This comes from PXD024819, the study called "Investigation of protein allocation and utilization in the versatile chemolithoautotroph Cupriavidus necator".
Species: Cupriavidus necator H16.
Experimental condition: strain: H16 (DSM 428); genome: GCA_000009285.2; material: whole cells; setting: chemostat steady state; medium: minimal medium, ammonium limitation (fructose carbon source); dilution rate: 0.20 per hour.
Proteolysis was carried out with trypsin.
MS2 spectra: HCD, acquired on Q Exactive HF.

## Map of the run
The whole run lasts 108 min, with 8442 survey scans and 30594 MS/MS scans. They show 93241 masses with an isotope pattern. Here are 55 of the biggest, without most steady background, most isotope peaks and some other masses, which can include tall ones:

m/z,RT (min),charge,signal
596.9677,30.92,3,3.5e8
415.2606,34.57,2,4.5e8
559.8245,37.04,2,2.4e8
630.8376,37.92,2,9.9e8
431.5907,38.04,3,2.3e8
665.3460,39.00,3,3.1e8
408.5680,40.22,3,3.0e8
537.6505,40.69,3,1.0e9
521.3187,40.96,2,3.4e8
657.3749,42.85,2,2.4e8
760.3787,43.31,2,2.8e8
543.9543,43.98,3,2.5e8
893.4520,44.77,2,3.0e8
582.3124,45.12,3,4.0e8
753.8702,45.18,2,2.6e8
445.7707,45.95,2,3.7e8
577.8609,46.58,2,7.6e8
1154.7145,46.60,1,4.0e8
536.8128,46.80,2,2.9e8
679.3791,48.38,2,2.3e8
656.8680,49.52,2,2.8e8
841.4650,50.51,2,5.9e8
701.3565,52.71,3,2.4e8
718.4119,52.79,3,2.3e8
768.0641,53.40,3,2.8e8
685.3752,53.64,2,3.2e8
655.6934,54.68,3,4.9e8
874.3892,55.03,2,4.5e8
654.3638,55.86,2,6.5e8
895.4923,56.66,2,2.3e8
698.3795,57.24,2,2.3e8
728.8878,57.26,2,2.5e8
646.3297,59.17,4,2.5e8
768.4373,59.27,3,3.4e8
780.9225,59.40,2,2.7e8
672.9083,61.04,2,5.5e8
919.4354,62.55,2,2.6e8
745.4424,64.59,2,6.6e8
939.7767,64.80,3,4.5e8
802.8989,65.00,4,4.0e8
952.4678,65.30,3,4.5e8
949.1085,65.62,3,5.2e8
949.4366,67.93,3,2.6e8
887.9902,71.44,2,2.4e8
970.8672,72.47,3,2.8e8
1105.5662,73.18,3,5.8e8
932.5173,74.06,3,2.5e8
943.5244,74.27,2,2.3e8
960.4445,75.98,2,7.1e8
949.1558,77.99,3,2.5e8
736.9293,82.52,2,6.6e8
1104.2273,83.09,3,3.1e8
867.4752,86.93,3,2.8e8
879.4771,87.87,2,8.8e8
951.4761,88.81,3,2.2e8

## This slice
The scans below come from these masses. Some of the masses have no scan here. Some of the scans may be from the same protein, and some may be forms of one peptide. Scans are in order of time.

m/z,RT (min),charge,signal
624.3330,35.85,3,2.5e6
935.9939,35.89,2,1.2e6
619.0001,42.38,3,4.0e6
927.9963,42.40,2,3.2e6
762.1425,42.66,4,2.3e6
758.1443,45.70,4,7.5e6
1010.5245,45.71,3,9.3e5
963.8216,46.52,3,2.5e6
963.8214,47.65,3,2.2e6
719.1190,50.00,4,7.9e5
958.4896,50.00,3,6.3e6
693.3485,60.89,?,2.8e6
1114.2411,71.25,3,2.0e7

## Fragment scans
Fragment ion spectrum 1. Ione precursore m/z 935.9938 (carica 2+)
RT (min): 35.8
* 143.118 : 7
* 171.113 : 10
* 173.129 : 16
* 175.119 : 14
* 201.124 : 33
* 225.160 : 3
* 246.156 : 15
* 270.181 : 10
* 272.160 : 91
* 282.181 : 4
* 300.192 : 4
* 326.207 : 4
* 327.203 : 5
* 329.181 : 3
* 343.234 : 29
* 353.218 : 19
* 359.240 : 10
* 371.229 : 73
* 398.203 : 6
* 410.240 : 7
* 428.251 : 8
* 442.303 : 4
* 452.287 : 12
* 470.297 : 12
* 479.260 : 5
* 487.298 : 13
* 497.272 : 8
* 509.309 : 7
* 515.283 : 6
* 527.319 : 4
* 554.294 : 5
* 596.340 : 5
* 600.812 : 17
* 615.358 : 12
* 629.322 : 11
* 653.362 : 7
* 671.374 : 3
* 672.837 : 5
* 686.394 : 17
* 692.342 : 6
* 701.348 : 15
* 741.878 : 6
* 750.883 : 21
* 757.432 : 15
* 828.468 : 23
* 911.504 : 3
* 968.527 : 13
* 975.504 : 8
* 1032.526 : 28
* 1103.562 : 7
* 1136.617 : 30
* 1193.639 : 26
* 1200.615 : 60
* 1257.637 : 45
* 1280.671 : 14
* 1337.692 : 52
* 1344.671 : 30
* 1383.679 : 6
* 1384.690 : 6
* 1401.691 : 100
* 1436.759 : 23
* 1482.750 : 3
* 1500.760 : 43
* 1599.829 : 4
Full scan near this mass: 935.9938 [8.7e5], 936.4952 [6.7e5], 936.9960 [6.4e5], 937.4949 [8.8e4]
Peak identities: {"1401.691": "y15", "272.160": "b3", "371.229": "b4", "1200.615": "y12", "1337.692": "y15-CH4SO", "1257.637": "y13", "1500.760": "y16", "201.124": "b2", "1136.617": "y12-CH4SO", "1344.671": "y14", "343.234": "a4", "1032.526": "y10", "1193.639": "y13-CH4SO", "1436.759": "y16-CH4SO", "828.468": "y8", "750.883": "y16++", "353.218": "b4-H2O", "686.394": "y6", "600.812": "y12++", "173.129": "a2", "757.432": "y7", "246.156": "y2", "701.348": "y15++", "1280.671": "y14-CH4SO", "175.119": "y1", "487.298": "y4", "968.527": "y10-CH4SO", "615.358": "y5", "470.297": "b5", "452.287": "b5-H2O", "629.322": "y13++", "359.240": "y3", "171.113": "internal VA", "270.181": "internal VAV", "975.504": "y9", "143.118": "internal VA-CO", "653.362": "b8-H2O", "509.309": "b6-H2O", "1103.562": "y11", "1384.690": "b16", "692.342": "y15-H2O++", "741.878": "y16-H2O++", "1383.679": "y15-H2O", "672.837": "y14++", "596.340": "b7-H2O", "327.203": "internal AVVG", "442.303": "a5", "1599.829": "y17", "527.319": "b6", "911.504": "y9-CH4SO", "671.374": "b8", "1482.750": "y16-H2O"}
Interpretation: TVAVVGSGPAGM[Oxidation]AAAQQLAR (0.99)

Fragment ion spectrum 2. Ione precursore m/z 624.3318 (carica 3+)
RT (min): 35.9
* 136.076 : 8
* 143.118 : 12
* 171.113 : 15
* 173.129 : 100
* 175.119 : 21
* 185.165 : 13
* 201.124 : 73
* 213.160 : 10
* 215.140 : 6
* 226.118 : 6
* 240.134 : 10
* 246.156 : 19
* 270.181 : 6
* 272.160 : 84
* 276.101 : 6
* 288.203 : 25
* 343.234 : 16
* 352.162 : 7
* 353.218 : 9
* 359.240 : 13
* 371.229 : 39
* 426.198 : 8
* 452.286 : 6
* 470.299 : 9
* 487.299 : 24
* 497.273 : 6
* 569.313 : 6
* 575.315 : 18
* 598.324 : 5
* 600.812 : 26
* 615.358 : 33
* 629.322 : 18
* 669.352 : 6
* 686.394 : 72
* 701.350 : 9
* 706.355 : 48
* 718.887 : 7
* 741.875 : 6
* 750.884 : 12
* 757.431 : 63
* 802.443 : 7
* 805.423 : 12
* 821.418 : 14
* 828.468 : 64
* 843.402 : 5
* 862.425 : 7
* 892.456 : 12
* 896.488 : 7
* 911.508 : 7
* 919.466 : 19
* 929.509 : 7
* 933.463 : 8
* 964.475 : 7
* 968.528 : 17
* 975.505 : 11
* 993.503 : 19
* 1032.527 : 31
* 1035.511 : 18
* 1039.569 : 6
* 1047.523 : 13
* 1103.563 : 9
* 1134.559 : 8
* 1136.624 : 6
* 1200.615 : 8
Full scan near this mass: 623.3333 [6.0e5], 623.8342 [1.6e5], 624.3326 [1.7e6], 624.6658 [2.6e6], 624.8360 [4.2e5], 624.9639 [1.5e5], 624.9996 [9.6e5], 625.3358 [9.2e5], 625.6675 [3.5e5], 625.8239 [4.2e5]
Same neutral mass as scan 1, at another charge and at about the same time. Shared peaks include scan 1's y9, y10, y11, y12, y12++, y13++, y15++ and y16++.
Peak identities: {"173.129": "a2", "272.160": "b3", "201.124": "b2", "686.394": "y6", "828.468": "y8", "757.431": "y7", "371.229": "b4", "615.358": "y5", "1032.527": "y10", "600.812": "y12++", "487.299": "y4", "175.119": "y1", "246.156": "y2", "629.322": "y13++", "968.528": "y10-CH4SO", "343.234": "a4", "171.113": "internal VA", "359.240": "y3", "750.884": "y16++", "143.118": "internal VA-CO", "975.505": "y9", "470.299": "b5", "353.218": "b4-H2O", "1103.563": "y11", "701.350": "y15++", "1200.615": "y12", "718.887": "y16-CH4SO++", "911.508": "y9-CH4SO", "896.488": "b11", "226.118": "internal GPA", "270.181": "internal VAV", "452.286": "b5-H2O", "1136.624": "y12-CH4SO", "276.101": "internal AGM[Oxidation]", "1039.569": "y11-CH4SO", "669.352": "y15-CH4SO++", "741.875": "y16-H2O++"}
Interpretation: TVAVVGSGPAGM[Oxidation]AAAQQLAR (0.99)

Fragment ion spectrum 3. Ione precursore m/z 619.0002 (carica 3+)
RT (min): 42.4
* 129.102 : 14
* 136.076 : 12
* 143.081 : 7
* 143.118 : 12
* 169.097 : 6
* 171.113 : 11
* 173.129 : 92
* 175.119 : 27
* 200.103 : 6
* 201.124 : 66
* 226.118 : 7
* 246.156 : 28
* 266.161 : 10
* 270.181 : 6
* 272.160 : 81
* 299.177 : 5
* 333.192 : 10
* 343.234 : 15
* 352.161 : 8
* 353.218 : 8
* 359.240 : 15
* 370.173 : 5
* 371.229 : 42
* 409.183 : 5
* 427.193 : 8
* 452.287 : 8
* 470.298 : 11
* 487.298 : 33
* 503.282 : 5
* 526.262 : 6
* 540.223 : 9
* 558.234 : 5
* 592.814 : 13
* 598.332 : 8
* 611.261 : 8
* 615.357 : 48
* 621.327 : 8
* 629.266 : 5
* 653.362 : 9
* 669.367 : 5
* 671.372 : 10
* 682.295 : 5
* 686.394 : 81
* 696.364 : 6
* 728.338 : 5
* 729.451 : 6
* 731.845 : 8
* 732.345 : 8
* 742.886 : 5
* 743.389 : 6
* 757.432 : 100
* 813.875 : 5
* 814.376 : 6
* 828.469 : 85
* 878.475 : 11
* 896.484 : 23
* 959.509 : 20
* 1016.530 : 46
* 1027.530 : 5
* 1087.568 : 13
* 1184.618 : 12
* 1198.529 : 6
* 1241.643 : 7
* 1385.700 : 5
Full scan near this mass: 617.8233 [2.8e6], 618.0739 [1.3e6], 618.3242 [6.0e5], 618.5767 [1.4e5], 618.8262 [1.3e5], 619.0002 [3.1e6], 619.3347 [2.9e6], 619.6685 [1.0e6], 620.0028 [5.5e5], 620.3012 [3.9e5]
Relative to scan 1, this peptide measures about 15.99 Da lighter. Shared peaks include that scan's y1, y2, y3, y4, y5, y6, y7 and y8. Moved by the same mass, divided by the ion's charge: that scan's y9 to 959.509, y10 to 1016.530, y11 to 1087.568, y12 to 1184.618, y12++ to 592.814.
Peak identities: {"757.432": "y7", "173.129": "a2", "828.469": "y8", "686.394": "y6", "272.160": "b3", "201.124": "b2", "615.357": "y5", "1016.530": "y10", "371.229": "b4", "487.298": "y4", "246.156": "y2", "175.119": "y1", "896.484": "b11", "959.509": "y9", "359.240": "y3", "343.234": "a4", "592.814": "y12++", "1087.568": "y11", "1184.618": "y12", "143.118": "internal VA-CO", "171.113": "internal VA", "470.298": "b5", "878.475": "b11-H2O", "671.372": "b8", "653.362": "b8-H2O", "353.218": "b4-H2O", "452.287": "b5-H2O", "598.332": "y5-NH3", "621.327": "y13++", "1241.643": "y13", "143.081": "internal AA", "226.118": "internal GPA", "200.103": "internal AQ", "270.181": "internal VAV", "169.097": "internal PA", "743.389": "y16++ isotope", "1385.700": "y15", "742.886": "y16++", "669.367": "y6-NH3", "1027.530": "b12"}
Interpretation: TVAVVGSGPAGMAAAQQLAR (0.99)

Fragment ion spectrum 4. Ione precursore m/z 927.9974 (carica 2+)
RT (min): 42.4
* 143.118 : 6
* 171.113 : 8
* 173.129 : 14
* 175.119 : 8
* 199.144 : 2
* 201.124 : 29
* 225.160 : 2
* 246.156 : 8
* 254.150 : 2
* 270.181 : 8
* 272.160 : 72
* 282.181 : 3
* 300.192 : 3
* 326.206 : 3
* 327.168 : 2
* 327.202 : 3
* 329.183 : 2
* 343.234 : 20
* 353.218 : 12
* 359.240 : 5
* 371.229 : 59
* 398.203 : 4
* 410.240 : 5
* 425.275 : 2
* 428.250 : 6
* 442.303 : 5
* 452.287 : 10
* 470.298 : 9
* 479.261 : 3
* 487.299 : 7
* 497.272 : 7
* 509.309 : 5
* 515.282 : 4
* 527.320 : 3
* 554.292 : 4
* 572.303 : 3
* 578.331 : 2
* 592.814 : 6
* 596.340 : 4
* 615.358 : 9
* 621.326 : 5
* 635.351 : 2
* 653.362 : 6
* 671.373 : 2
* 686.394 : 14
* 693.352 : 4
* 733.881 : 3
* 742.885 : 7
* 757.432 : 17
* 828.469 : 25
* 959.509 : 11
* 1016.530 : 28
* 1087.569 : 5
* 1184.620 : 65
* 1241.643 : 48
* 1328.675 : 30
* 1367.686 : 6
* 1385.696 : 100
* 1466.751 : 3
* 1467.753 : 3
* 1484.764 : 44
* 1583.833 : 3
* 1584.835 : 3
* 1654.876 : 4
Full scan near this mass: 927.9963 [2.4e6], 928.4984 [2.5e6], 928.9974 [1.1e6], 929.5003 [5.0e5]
The same neutral mass as scan 3, in a different charge state and at about the same time. Recurring here: that scan's y10, y11, y12, y12++, y13, y13++, y15 and y16++.
Peak identities: {"1385.696": "y15", "272.160": "b3", "1184.620": "y12", "371.229": "b4", "1241.643": "y13", "1484.764": "y16", "1328.675": "y14", "201.124": "b2", "1016.530": "y10", "828.469": "y8", "343.234": "a4", "757.432": "y7", "686.394": "y6", "173.129": "a2", "353.218": "b4-H2O", "959.509": "y9", "452.287": "b5-H2O", "470.298": "b5", "615.358": "y5", "171.113": "internal VA", "246.156": "y2", "270.181": "internal VAV", "175.119": "y1", "487.299": "y4", "742.885": "y16++", "143.118": "internal VA-CO", "592.814": "y12++", "1367.686": "y15-H2O", "653.362": "b8-H2O", "1087.569": "y11", "509.309": "b6-H2O", "621.326": "y13++", "359.240": "y3", "442.303": "a5", "693.352": "y15++", "1654.876": "y18", "596.340": "b7-H2O", "1467.753": "y16-H2O isotope", "1466.751": "y16-H2O", "1584.835": "y17 isotope", "327.202": "internal AVVG", "733.881": "y16-H2O++", "1583.833": "y17", "527.320": "b6", "199.144": "internal VV", "254.150": "b3-H2O", "671.373": "b8"}
Interpretation: TVAVVGSGPAGMAAAQQLAR (0.99)

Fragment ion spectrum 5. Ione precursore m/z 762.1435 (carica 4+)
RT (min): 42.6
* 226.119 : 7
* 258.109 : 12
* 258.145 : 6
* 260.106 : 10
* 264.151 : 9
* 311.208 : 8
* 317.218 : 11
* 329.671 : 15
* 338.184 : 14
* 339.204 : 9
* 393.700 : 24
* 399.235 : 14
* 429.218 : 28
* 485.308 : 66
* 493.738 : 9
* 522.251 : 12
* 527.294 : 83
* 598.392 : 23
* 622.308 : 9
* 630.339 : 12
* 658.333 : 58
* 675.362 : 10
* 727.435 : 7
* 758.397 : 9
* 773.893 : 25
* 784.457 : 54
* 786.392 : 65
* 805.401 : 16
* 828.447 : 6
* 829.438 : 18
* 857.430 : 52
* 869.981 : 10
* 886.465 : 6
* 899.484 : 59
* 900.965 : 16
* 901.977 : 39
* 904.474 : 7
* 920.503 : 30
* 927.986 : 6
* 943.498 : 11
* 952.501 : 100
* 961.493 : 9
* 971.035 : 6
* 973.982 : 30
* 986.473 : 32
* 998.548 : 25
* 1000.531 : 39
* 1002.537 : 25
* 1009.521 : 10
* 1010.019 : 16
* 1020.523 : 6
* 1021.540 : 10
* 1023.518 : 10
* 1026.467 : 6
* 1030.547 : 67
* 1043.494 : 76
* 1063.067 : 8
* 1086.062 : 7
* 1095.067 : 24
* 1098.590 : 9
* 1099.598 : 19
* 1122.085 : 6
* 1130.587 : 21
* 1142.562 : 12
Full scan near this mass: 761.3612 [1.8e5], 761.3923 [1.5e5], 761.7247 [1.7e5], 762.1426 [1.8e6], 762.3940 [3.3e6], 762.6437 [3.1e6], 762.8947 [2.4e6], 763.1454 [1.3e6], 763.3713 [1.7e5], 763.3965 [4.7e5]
Peak identities: {"952.501": "y18++", "527.294": "b4", "1043.494": "b9", "1030.547": "y20++", "485.308": "y5", "786.392": "b6", "899.484": "y9", "658.333": "b5", "784.457": "y8", "857.430": "b7", "1000.531": "y10", "901.977": "y17++", "986.473": "b8", "920.503": "y18-CH4SO++", "973.982": "b17++", "429.218": "b7++", "998.548": "y20-CH4SO++", "773.893": "b13++", "393.700": "b6++", "1095.067": "y21++", "598.392": "y6", "1130.587": "y22++", "1099.598": "y11", "829.438": "a7", "329.671": "b5++", "399.235": "b3", "258.109": "internal EQ", "1142.562": "b10", "522.251": "b9++", "630.339": "a5", "317.218": "y3", "943.498": "y18-H2O++", "260.106": "internal QM", "1023.518": "b18++", "869.981": "y17-CH4SO++", "1021.540": "y20-H2O++", "622.308": "b11++", "339.204": "internal LPAG", "264.151": "b4++", "1098.590": "y22-CH4SO++", "758.397": "a6", "493.738": "b8++", "1063.067": "y21-CH4SO++", "226.119": "internal PAG", "727.435": "y7", "1086.062": "y21-H2O++", "828.447": "y16++", "258.145": "internal GVT", "1026.467": "b9-NH3"}
Interpretation: RIEQMQAEGVTFRPGVM[Oxidation]VTDGELPAGIK (0.99)

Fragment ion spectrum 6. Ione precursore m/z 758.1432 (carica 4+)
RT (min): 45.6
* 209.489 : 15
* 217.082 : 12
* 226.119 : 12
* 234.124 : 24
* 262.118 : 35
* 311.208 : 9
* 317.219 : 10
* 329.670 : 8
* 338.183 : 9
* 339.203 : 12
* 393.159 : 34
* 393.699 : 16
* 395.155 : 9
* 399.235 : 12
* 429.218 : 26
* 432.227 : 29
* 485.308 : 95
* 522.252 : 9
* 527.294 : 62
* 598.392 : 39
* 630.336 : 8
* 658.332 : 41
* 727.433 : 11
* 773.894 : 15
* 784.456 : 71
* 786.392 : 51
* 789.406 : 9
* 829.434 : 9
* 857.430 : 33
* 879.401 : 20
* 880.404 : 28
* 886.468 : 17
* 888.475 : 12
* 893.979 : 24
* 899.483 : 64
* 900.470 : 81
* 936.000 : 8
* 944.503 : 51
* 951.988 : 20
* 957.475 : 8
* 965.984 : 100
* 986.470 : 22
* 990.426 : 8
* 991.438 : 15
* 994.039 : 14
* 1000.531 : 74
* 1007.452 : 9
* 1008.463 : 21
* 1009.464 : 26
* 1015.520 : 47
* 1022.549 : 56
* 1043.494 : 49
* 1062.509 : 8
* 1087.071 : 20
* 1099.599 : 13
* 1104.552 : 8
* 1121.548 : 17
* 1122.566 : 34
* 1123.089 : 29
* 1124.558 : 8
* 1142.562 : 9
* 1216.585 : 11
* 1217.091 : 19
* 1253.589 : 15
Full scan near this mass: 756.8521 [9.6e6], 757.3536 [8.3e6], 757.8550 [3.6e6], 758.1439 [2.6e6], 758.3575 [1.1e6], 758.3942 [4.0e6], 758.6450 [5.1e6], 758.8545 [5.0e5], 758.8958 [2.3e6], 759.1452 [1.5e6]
Compared with scan 5, this peptide measures about 16.00 Da lighter. Recurring here: scan 5's y3, y5, y6, y7, y8, y9, y10 and y11. Moved by the same mass, divided by the ion's charge: that scan's b17++ to 965.984, b18++ to 1015.520, y17++ to 893.979, y18++ to 944.503, y20++ to 1022.549.
Peak identities: {"965.984": "b17++", "485.308": "y5", "900.470": "b16++", "1000.531": "y10", "784.456": "y8", "899.483": "y9", "527.294": "b4", "1022.549": "y20++", "786.392": "b6", "944.503": "y18++", "1043.494": "b9", "1015.520": "b18++", "658.332": "b5", "598.392": "y6", "857.430": "b7", "429.218": "b7++", "893.979": "y17++", "986.470": "b8", "1087.071": "y21++", "1217.091": "b22++ isotope", "393.699": "b6++", "773.894": "b13++", "994.039": "y19++", "1099.599": "y11", "226.119": "internal PAG", "339.203": "internal LPAG", "399.235": "b3", "217.082": "internal TD", "1216.585": "b22++", "727.433": "y7", "317.219": "y3", "829.434": "a7", "522.252": "b9++", "1142.562": "b10", "329.670": "b5++", "630.336": "a5", "1124.558": "b10-H2O", "957.475": "b17-NH3++"}
Interpretation: RIEQMQAEGVTFRPGVMVTDGELPAGIK (0.99)

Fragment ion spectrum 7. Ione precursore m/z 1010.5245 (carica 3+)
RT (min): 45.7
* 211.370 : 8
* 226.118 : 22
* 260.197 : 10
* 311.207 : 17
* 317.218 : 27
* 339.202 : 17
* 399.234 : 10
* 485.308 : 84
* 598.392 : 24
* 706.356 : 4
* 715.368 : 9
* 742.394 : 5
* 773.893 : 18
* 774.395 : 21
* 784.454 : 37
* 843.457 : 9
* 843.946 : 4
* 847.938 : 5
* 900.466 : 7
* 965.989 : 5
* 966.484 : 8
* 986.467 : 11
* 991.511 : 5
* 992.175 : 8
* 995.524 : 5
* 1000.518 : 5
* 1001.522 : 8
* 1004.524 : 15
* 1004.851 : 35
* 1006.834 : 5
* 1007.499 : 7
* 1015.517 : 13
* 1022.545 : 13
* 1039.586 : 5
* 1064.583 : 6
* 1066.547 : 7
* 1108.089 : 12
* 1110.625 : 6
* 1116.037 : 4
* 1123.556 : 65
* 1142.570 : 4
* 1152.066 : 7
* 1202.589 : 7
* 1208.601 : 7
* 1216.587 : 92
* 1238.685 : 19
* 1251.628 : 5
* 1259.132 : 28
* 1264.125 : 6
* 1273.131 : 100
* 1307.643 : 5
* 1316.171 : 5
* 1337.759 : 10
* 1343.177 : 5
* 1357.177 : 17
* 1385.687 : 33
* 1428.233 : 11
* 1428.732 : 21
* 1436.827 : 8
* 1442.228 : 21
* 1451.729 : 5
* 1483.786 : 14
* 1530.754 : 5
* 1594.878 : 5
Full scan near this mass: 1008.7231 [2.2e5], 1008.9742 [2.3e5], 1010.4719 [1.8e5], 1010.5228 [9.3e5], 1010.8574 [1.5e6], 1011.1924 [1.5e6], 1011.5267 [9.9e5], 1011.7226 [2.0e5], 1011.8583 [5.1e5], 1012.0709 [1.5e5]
Same neutral mass as scan 6, in a different charge state and at about the same time. Shared peaks include that scan's b17++, b18++, b22++, y3, y5, y6, y8 and y20++.
Peak identities: {"1273.131": "b23++", "1216.587": "b22++", "485.308": "y5", "1123.556": "b20++", "784.454": "y8", "1004.851": "parent-NH3+++", "1385.687": "b26++", "317.218": "y3", "598.392": "y6", "226.118": "internal PAG", "1428.732": "y27-H2O++ isotope", "774.395": "b13++ isotope", "1442.228": "b27++", "773.893": "b13++", "339.202": "internal LPAG", "1357.177": "b25++", "1004.524": "parent-H2O+++", "1483.786": "y15", "1015.517": "b18++", "1022.545": "y20++", "986.467": "b8", "1428.233": "y27-H2O++", "399.234": "b3", "260.197": "y2", "966.484": "b17++ isotope", "1152.066": "b21++", "900.466": "b16++", "1264.125": "b23-H2O++", "965.989": "b17++", "742.394": "y15++", "1316.171": "y25++", "1307.643": "y25-NH3++", "1142.570": "b10"}
Interpretation: RIEQMQAEGVTFRPGVMVTDGELPAGIK (0.99)

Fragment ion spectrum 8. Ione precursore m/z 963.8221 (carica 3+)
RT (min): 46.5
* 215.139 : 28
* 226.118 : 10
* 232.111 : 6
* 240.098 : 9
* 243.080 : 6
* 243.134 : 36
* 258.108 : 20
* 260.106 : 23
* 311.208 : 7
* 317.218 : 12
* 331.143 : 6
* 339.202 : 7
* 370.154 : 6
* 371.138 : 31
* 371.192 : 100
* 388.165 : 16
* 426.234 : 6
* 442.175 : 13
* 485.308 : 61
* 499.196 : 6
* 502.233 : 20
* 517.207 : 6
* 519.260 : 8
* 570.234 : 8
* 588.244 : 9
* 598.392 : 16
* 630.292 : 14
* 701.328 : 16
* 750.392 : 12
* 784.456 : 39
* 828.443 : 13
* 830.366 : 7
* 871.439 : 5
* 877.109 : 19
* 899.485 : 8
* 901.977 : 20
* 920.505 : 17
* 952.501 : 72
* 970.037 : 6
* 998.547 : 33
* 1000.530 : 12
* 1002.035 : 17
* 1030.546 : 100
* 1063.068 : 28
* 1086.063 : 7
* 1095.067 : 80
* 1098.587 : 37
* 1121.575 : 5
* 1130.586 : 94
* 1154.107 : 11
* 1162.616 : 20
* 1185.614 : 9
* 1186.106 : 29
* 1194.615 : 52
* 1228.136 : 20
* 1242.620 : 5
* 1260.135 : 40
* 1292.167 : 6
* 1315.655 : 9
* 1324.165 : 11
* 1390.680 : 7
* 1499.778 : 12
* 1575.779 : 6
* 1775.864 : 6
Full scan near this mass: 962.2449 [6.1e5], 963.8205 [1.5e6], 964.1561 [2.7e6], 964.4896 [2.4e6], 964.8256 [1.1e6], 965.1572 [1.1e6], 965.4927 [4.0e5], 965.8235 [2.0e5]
Compared with scan 5, the neutral mass is about 156.10 Da lighter. Recurring here: that scan's y9, y10, y16++, y17++, y18++, y20++, y21++ and y22++. Shifted by that mass: that scan's b3 to 243.134 (b2 here), b4 to 371.192 (b3 here), b5 to 502.233 (b4 here), b6 to 630.292 (b5 here), b7 to 701.328 (b6 here).
Peak identities: {"371.192": "b3", "1030.546": "y20++", "1130.586": "y22++", "1095.067": "y21++", "952.501": "y18++", "485.308": "y5", "1194.615": "y23++", "1260.135": "y24++", "784.456": "y8", "1098.587": "y22-CH4SO++", "243.134": "b2", "998.547": "y20-CH4SO++", "1186.106": "y23-NH3++", "1063.068": "y21-CH4SO++", "215.139": "a2", "260.106": "internal QM", "901.977": "y17++", "1162.616": "y23-CH4SO++", "1228.136": "y24-CH4SO++", "258.108": "internal EQ", "502.233": "b4", "1002.035": "y19++", "920.505": "y18-CH4SO++", "598.392": "y6", "388.165": "internal QMQ", "701.328": "b6", "630.292": "b5", "828.443": "y16++", "1499.778": "y15", "317.218": "y3", "1000.530": "y10", "750.392": "y15++", "1324.165": "y25++", "226.118": "internal PAG", "1185.614": "y23-H2O++", "240.098": "internal EQ-H2O", "899.485": "y9", "339.202": "internal LPAG", "1390.680": "b12", "1086.063": "y21-H2O++", "830.366": "b7", "517.207": "internal EQMQ", "970.037": "y19-CH4SO++", "232.111": "internal QM-CO", "1292.167": "y25-CH4SO++", "331.143": "internal MQA", "1121.575": "y22-H2O++"}
Interpretation: IEQMQAEGVTFRPGVM[Oxidation]VTDGELPAGIK (0.99)

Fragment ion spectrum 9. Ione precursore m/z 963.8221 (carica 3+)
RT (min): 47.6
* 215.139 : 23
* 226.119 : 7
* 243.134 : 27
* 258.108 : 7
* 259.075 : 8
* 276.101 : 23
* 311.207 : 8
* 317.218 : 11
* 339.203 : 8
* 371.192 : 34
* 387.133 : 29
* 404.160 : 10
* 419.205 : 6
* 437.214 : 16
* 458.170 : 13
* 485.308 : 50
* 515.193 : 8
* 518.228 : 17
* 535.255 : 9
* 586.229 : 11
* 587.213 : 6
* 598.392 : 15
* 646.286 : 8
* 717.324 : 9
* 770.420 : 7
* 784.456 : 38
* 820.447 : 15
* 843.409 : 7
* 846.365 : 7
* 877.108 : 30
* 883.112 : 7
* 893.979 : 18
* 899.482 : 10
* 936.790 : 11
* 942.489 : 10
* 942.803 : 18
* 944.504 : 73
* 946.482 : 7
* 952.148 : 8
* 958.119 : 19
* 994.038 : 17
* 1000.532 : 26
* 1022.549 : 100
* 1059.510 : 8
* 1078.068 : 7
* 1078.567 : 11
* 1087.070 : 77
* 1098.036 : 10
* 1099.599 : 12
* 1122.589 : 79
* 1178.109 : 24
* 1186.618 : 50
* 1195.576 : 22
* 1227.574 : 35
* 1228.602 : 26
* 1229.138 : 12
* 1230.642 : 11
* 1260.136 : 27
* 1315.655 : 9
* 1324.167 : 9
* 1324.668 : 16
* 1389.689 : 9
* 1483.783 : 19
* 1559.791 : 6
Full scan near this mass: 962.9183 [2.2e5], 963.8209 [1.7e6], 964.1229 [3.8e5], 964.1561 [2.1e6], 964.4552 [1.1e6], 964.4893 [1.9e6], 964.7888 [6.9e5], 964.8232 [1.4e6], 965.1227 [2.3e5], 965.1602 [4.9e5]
The same precursor as scan 8. A modification may sit on another residue here, which would move the fragments between the two sites. Recurring here: that scan's y3, y5, y6, y8, y9, y10, y24++ and y25++.
Peak identities: {"1022.549": "y20++", "1122.589": "y22++", "1087.070": "y21++", "944.504": "y18++", "485.308": "y5", "1186.618": "y23++", "784.456": "y8", "371.192": "b3", "1260.136": "y24++", "243.134": "b2", "1000.532": "y10", "1178.109": "y23-NH3++", "215.139": "a2", "276.101": "internal QM[Oxidation]", "1483.783": "y15", "893.979": "y17++", "518.228": "b4", "994.038": "y19++", "1324.668": "y25++ isotope", "820.447": "y16++", "598.392": "y6", "1099.599": "y11", "317.218": "y3", "1230.642": "y12", "1078.567": "y21-NH3++", "404.160": "internal QM[Oxidation]Q", "899.482": "y9", "942.489": "parent-CH4SO+++", "1324.167": "y25++", "717.324": "b6", "646.286": "b5", "339.203": "internal LPAG", "846.365": "b7", "1078.068": "y21-H2O++", "226.119": "internal PAG", "258.108": "internal EQ", "883.112": "y25+++"}
Interpretation: IEQM[Oxidation]QAEGVTFRPGVMVTDGELPAGIK (0.99)

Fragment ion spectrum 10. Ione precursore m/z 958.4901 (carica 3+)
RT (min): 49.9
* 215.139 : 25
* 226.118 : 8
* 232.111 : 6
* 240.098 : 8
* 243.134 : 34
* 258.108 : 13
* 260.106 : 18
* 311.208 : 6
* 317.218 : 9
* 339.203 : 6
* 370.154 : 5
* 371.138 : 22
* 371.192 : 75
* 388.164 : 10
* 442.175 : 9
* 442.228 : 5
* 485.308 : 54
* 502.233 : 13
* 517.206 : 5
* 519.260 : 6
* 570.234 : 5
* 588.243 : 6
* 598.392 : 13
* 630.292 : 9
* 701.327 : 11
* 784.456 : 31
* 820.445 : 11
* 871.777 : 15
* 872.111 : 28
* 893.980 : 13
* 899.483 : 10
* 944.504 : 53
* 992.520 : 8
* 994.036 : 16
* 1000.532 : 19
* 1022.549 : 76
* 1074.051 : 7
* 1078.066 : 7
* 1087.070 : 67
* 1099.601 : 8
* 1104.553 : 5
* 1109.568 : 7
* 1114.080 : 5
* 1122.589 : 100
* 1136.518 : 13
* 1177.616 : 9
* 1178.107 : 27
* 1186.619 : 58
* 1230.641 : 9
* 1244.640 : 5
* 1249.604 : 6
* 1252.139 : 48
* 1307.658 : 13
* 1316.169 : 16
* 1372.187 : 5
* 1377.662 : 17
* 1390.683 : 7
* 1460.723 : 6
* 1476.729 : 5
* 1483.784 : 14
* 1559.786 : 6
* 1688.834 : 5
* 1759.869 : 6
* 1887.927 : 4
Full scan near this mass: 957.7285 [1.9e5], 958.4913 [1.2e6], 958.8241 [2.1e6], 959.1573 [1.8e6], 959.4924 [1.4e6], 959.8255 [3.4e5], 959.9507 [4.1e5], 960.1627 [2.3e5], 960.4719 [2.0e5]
Against scan 8, the neutral mass is about 16.00 Da lighter. The peaks in common include scan 8's b6, b12, y3, y5, y6, y8, y9 and y10. Moved by the same mass, divided by the ion's charge: scan 8's y15 to 1483.784, y16++ to 820.445, y17++ to 893.980, y18++ to 944.504, y19++ to 994.036.
Peak identities: {"1122.589": "y22++", "1022.549": "y20++", "371.192": "b3", "1087.070": "y21++", "1186.619": "y23++", "485.308": "y5", "944.504": "y18++", "1252.139": "y24++", "243.134": "b2", "784.456": "y8", "1178.107": "y23-NH3++", "215.139": "a2", "1000.532": "y10", "260.106": "internal QM", "994.036": "y19++", "1316.169": "y25++", "1483.784": "y15", "258.108": "internal EQ", "598.392": "y6", "893.980": "y17++", "502.233": "b4", "820.445": "y16++", "701.327": "b6", "388.164": "internal QMQ", "899.483": "y9", "317.218": "y3", "630.292": "b5", "1177.616": "y23-H2O++", "1230.641": "y12", "240.098": "internal EQ-H2O", "1099.601": "y11", "226.118": "internal PAG", "1078.066": "y21-H2O++", "1390.683": "b12", "339.203": "internal LPAG", "232.111": "internal QM-CO", "1114.080": "y22-NH3++", "517.206": "internal EQMQ", "1372.187": "y26-NH3++"}
Interpretation: IEQMQAEGVTFRPGVMVTDGELPAGIK (0.99)

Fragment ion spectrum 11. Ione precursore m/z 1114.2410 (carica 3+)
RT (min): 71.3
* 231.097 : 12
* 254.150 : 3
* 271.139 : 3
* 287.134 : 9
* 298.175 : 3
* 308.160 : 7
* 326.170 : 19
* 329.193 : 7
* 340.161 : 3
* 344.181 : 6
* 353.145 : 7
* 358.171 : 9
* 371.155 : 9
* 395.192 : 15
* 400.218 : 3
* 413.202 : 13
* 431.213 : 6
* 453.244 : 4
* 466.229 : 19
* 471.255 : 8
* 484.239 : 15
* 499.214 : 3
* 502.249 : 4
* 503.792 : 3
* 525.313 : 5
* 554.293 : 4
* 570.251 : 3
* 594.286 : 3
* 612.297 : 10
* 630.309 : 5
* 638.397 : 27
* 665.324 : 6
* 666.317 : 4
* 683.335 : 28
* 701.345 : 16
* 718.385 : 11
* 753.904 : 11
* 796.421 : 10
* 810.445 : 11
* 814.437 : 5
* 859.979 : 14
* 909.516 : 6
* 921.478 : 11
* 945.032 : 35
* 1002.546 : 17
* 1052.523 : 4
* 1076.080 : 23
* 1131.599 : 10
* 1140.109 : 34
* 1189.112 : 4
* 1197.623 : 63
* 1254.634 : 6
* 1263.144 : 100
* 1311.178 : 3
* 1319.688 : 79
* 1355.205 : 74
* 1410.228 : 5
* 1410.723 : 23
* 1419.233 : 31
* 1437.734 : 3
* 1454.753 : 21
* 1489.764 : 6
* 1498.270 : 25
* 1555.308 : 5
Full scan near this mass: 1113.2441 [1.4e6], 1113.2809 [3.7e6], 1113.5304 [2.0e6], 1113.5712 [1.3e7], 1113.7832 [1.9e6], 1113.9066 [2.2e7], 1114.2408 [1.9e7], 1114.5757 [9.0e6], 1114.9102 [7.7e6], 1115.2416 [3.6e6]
Peak identities: {"1263.144": "y24++", "1319.688": "y25++", "1355.205": "y26++", "1197.623": "y23++", "945.032": "y19++", "1140.109": "y22++", "1419.233": "y27++", "683.335": "b7-H2O", "638.397": "y6", "1498.270": "y29++", "1076.080": "y21++", "1410.723": "y27-NH3++", "1454.753": "y28++", "326.170": "b3-H2O", "1002.546": "y20++", "701.345": "b7", "484.239": "b5-H2O", "859.979": "y17++", "413.202": "b4-H2O", "231.097": "b2", "810.445": "y16++", "718.385": "y14++", "753.904": "y15++", "1131.599": "y22-NH3++", "612.297": "b6-H2O", "796.421": "b8-H2O", "287.134": "internal SAQ", "358.171": "internal SAQA", "329.193": "y3", "431.213": "b4", "1489.764": "y15-NH3", "1254.634": "y24-NH3++", "344.181": "b3", "1410.228": "y27-H2O++", "630.309": "b6", "814.437": "b8", "525.313": "y5", "1189.112": "y23-NH3++", "502.249": "b5", "400.218": "internal ISAQ", "1311.178": "y25-NH3++", "503.792": "y9++", "254.150": "internal VPG", "271.139": "internal AQA"}
Interpretation: ETISAQALMDQFDAVVLAGGSEVPRDLPVPGR selected as M+2 (0.99)

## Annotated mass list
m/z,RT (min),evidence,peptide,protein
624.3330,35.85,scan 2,TVAVVGSGPAGM[Oxidation]AAAQQLAR,gltD
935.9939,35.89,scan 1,TVAVVGSGPAGM[Oxidation]AAAQQLAR,gltD
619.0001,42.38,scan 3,TVAVVGSGPAGMAAAQQLAR,gltD
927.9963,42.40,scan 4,TVAVVGSGPAGMAAAQQLAR,gltD
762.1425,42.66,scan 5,RIEQMQAEGVTFRPGVM[Oxidation]VTDGELPAGIK,gltD
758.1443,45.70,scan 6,RIEQMQAEGVTFRPGVMVTDGELPAGIK,gltD
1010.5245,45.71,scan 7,RIEQMQAEGVTFRPGVMVTDGELPAGIK,gltD
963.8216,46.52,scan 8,IEQMQAEGVTFRPGVM[Oxidation]VTDGELPAGIK,gltD
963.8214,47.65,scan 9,IEQM[Oxidation]QAEGVTFRPGVMVTDGELPAGIK,gltD
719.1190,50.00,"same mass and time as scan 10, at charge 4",IEQMQAEGVTFRPGVMVTDGELPAGIK,gltD
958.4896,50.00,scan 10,IEQMQAEGVTFRPGVMVTDGELPAGIK,gltD
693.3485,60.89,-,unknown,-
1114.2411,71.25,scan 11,ETISAQALMDQFDAVVLAGGSEVPRDLPVPGR selected as M+2,gltD

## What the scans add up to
- Scans 1, 2, 3, 4, 5, 6, 7, 8, 9, 10 and 11: 4 peptides of Glutamate synthase [NADPH] small chain (gltD, Q0K673). These scans cover residues 145-164, 199-226 and 231-262 of its 487 residues.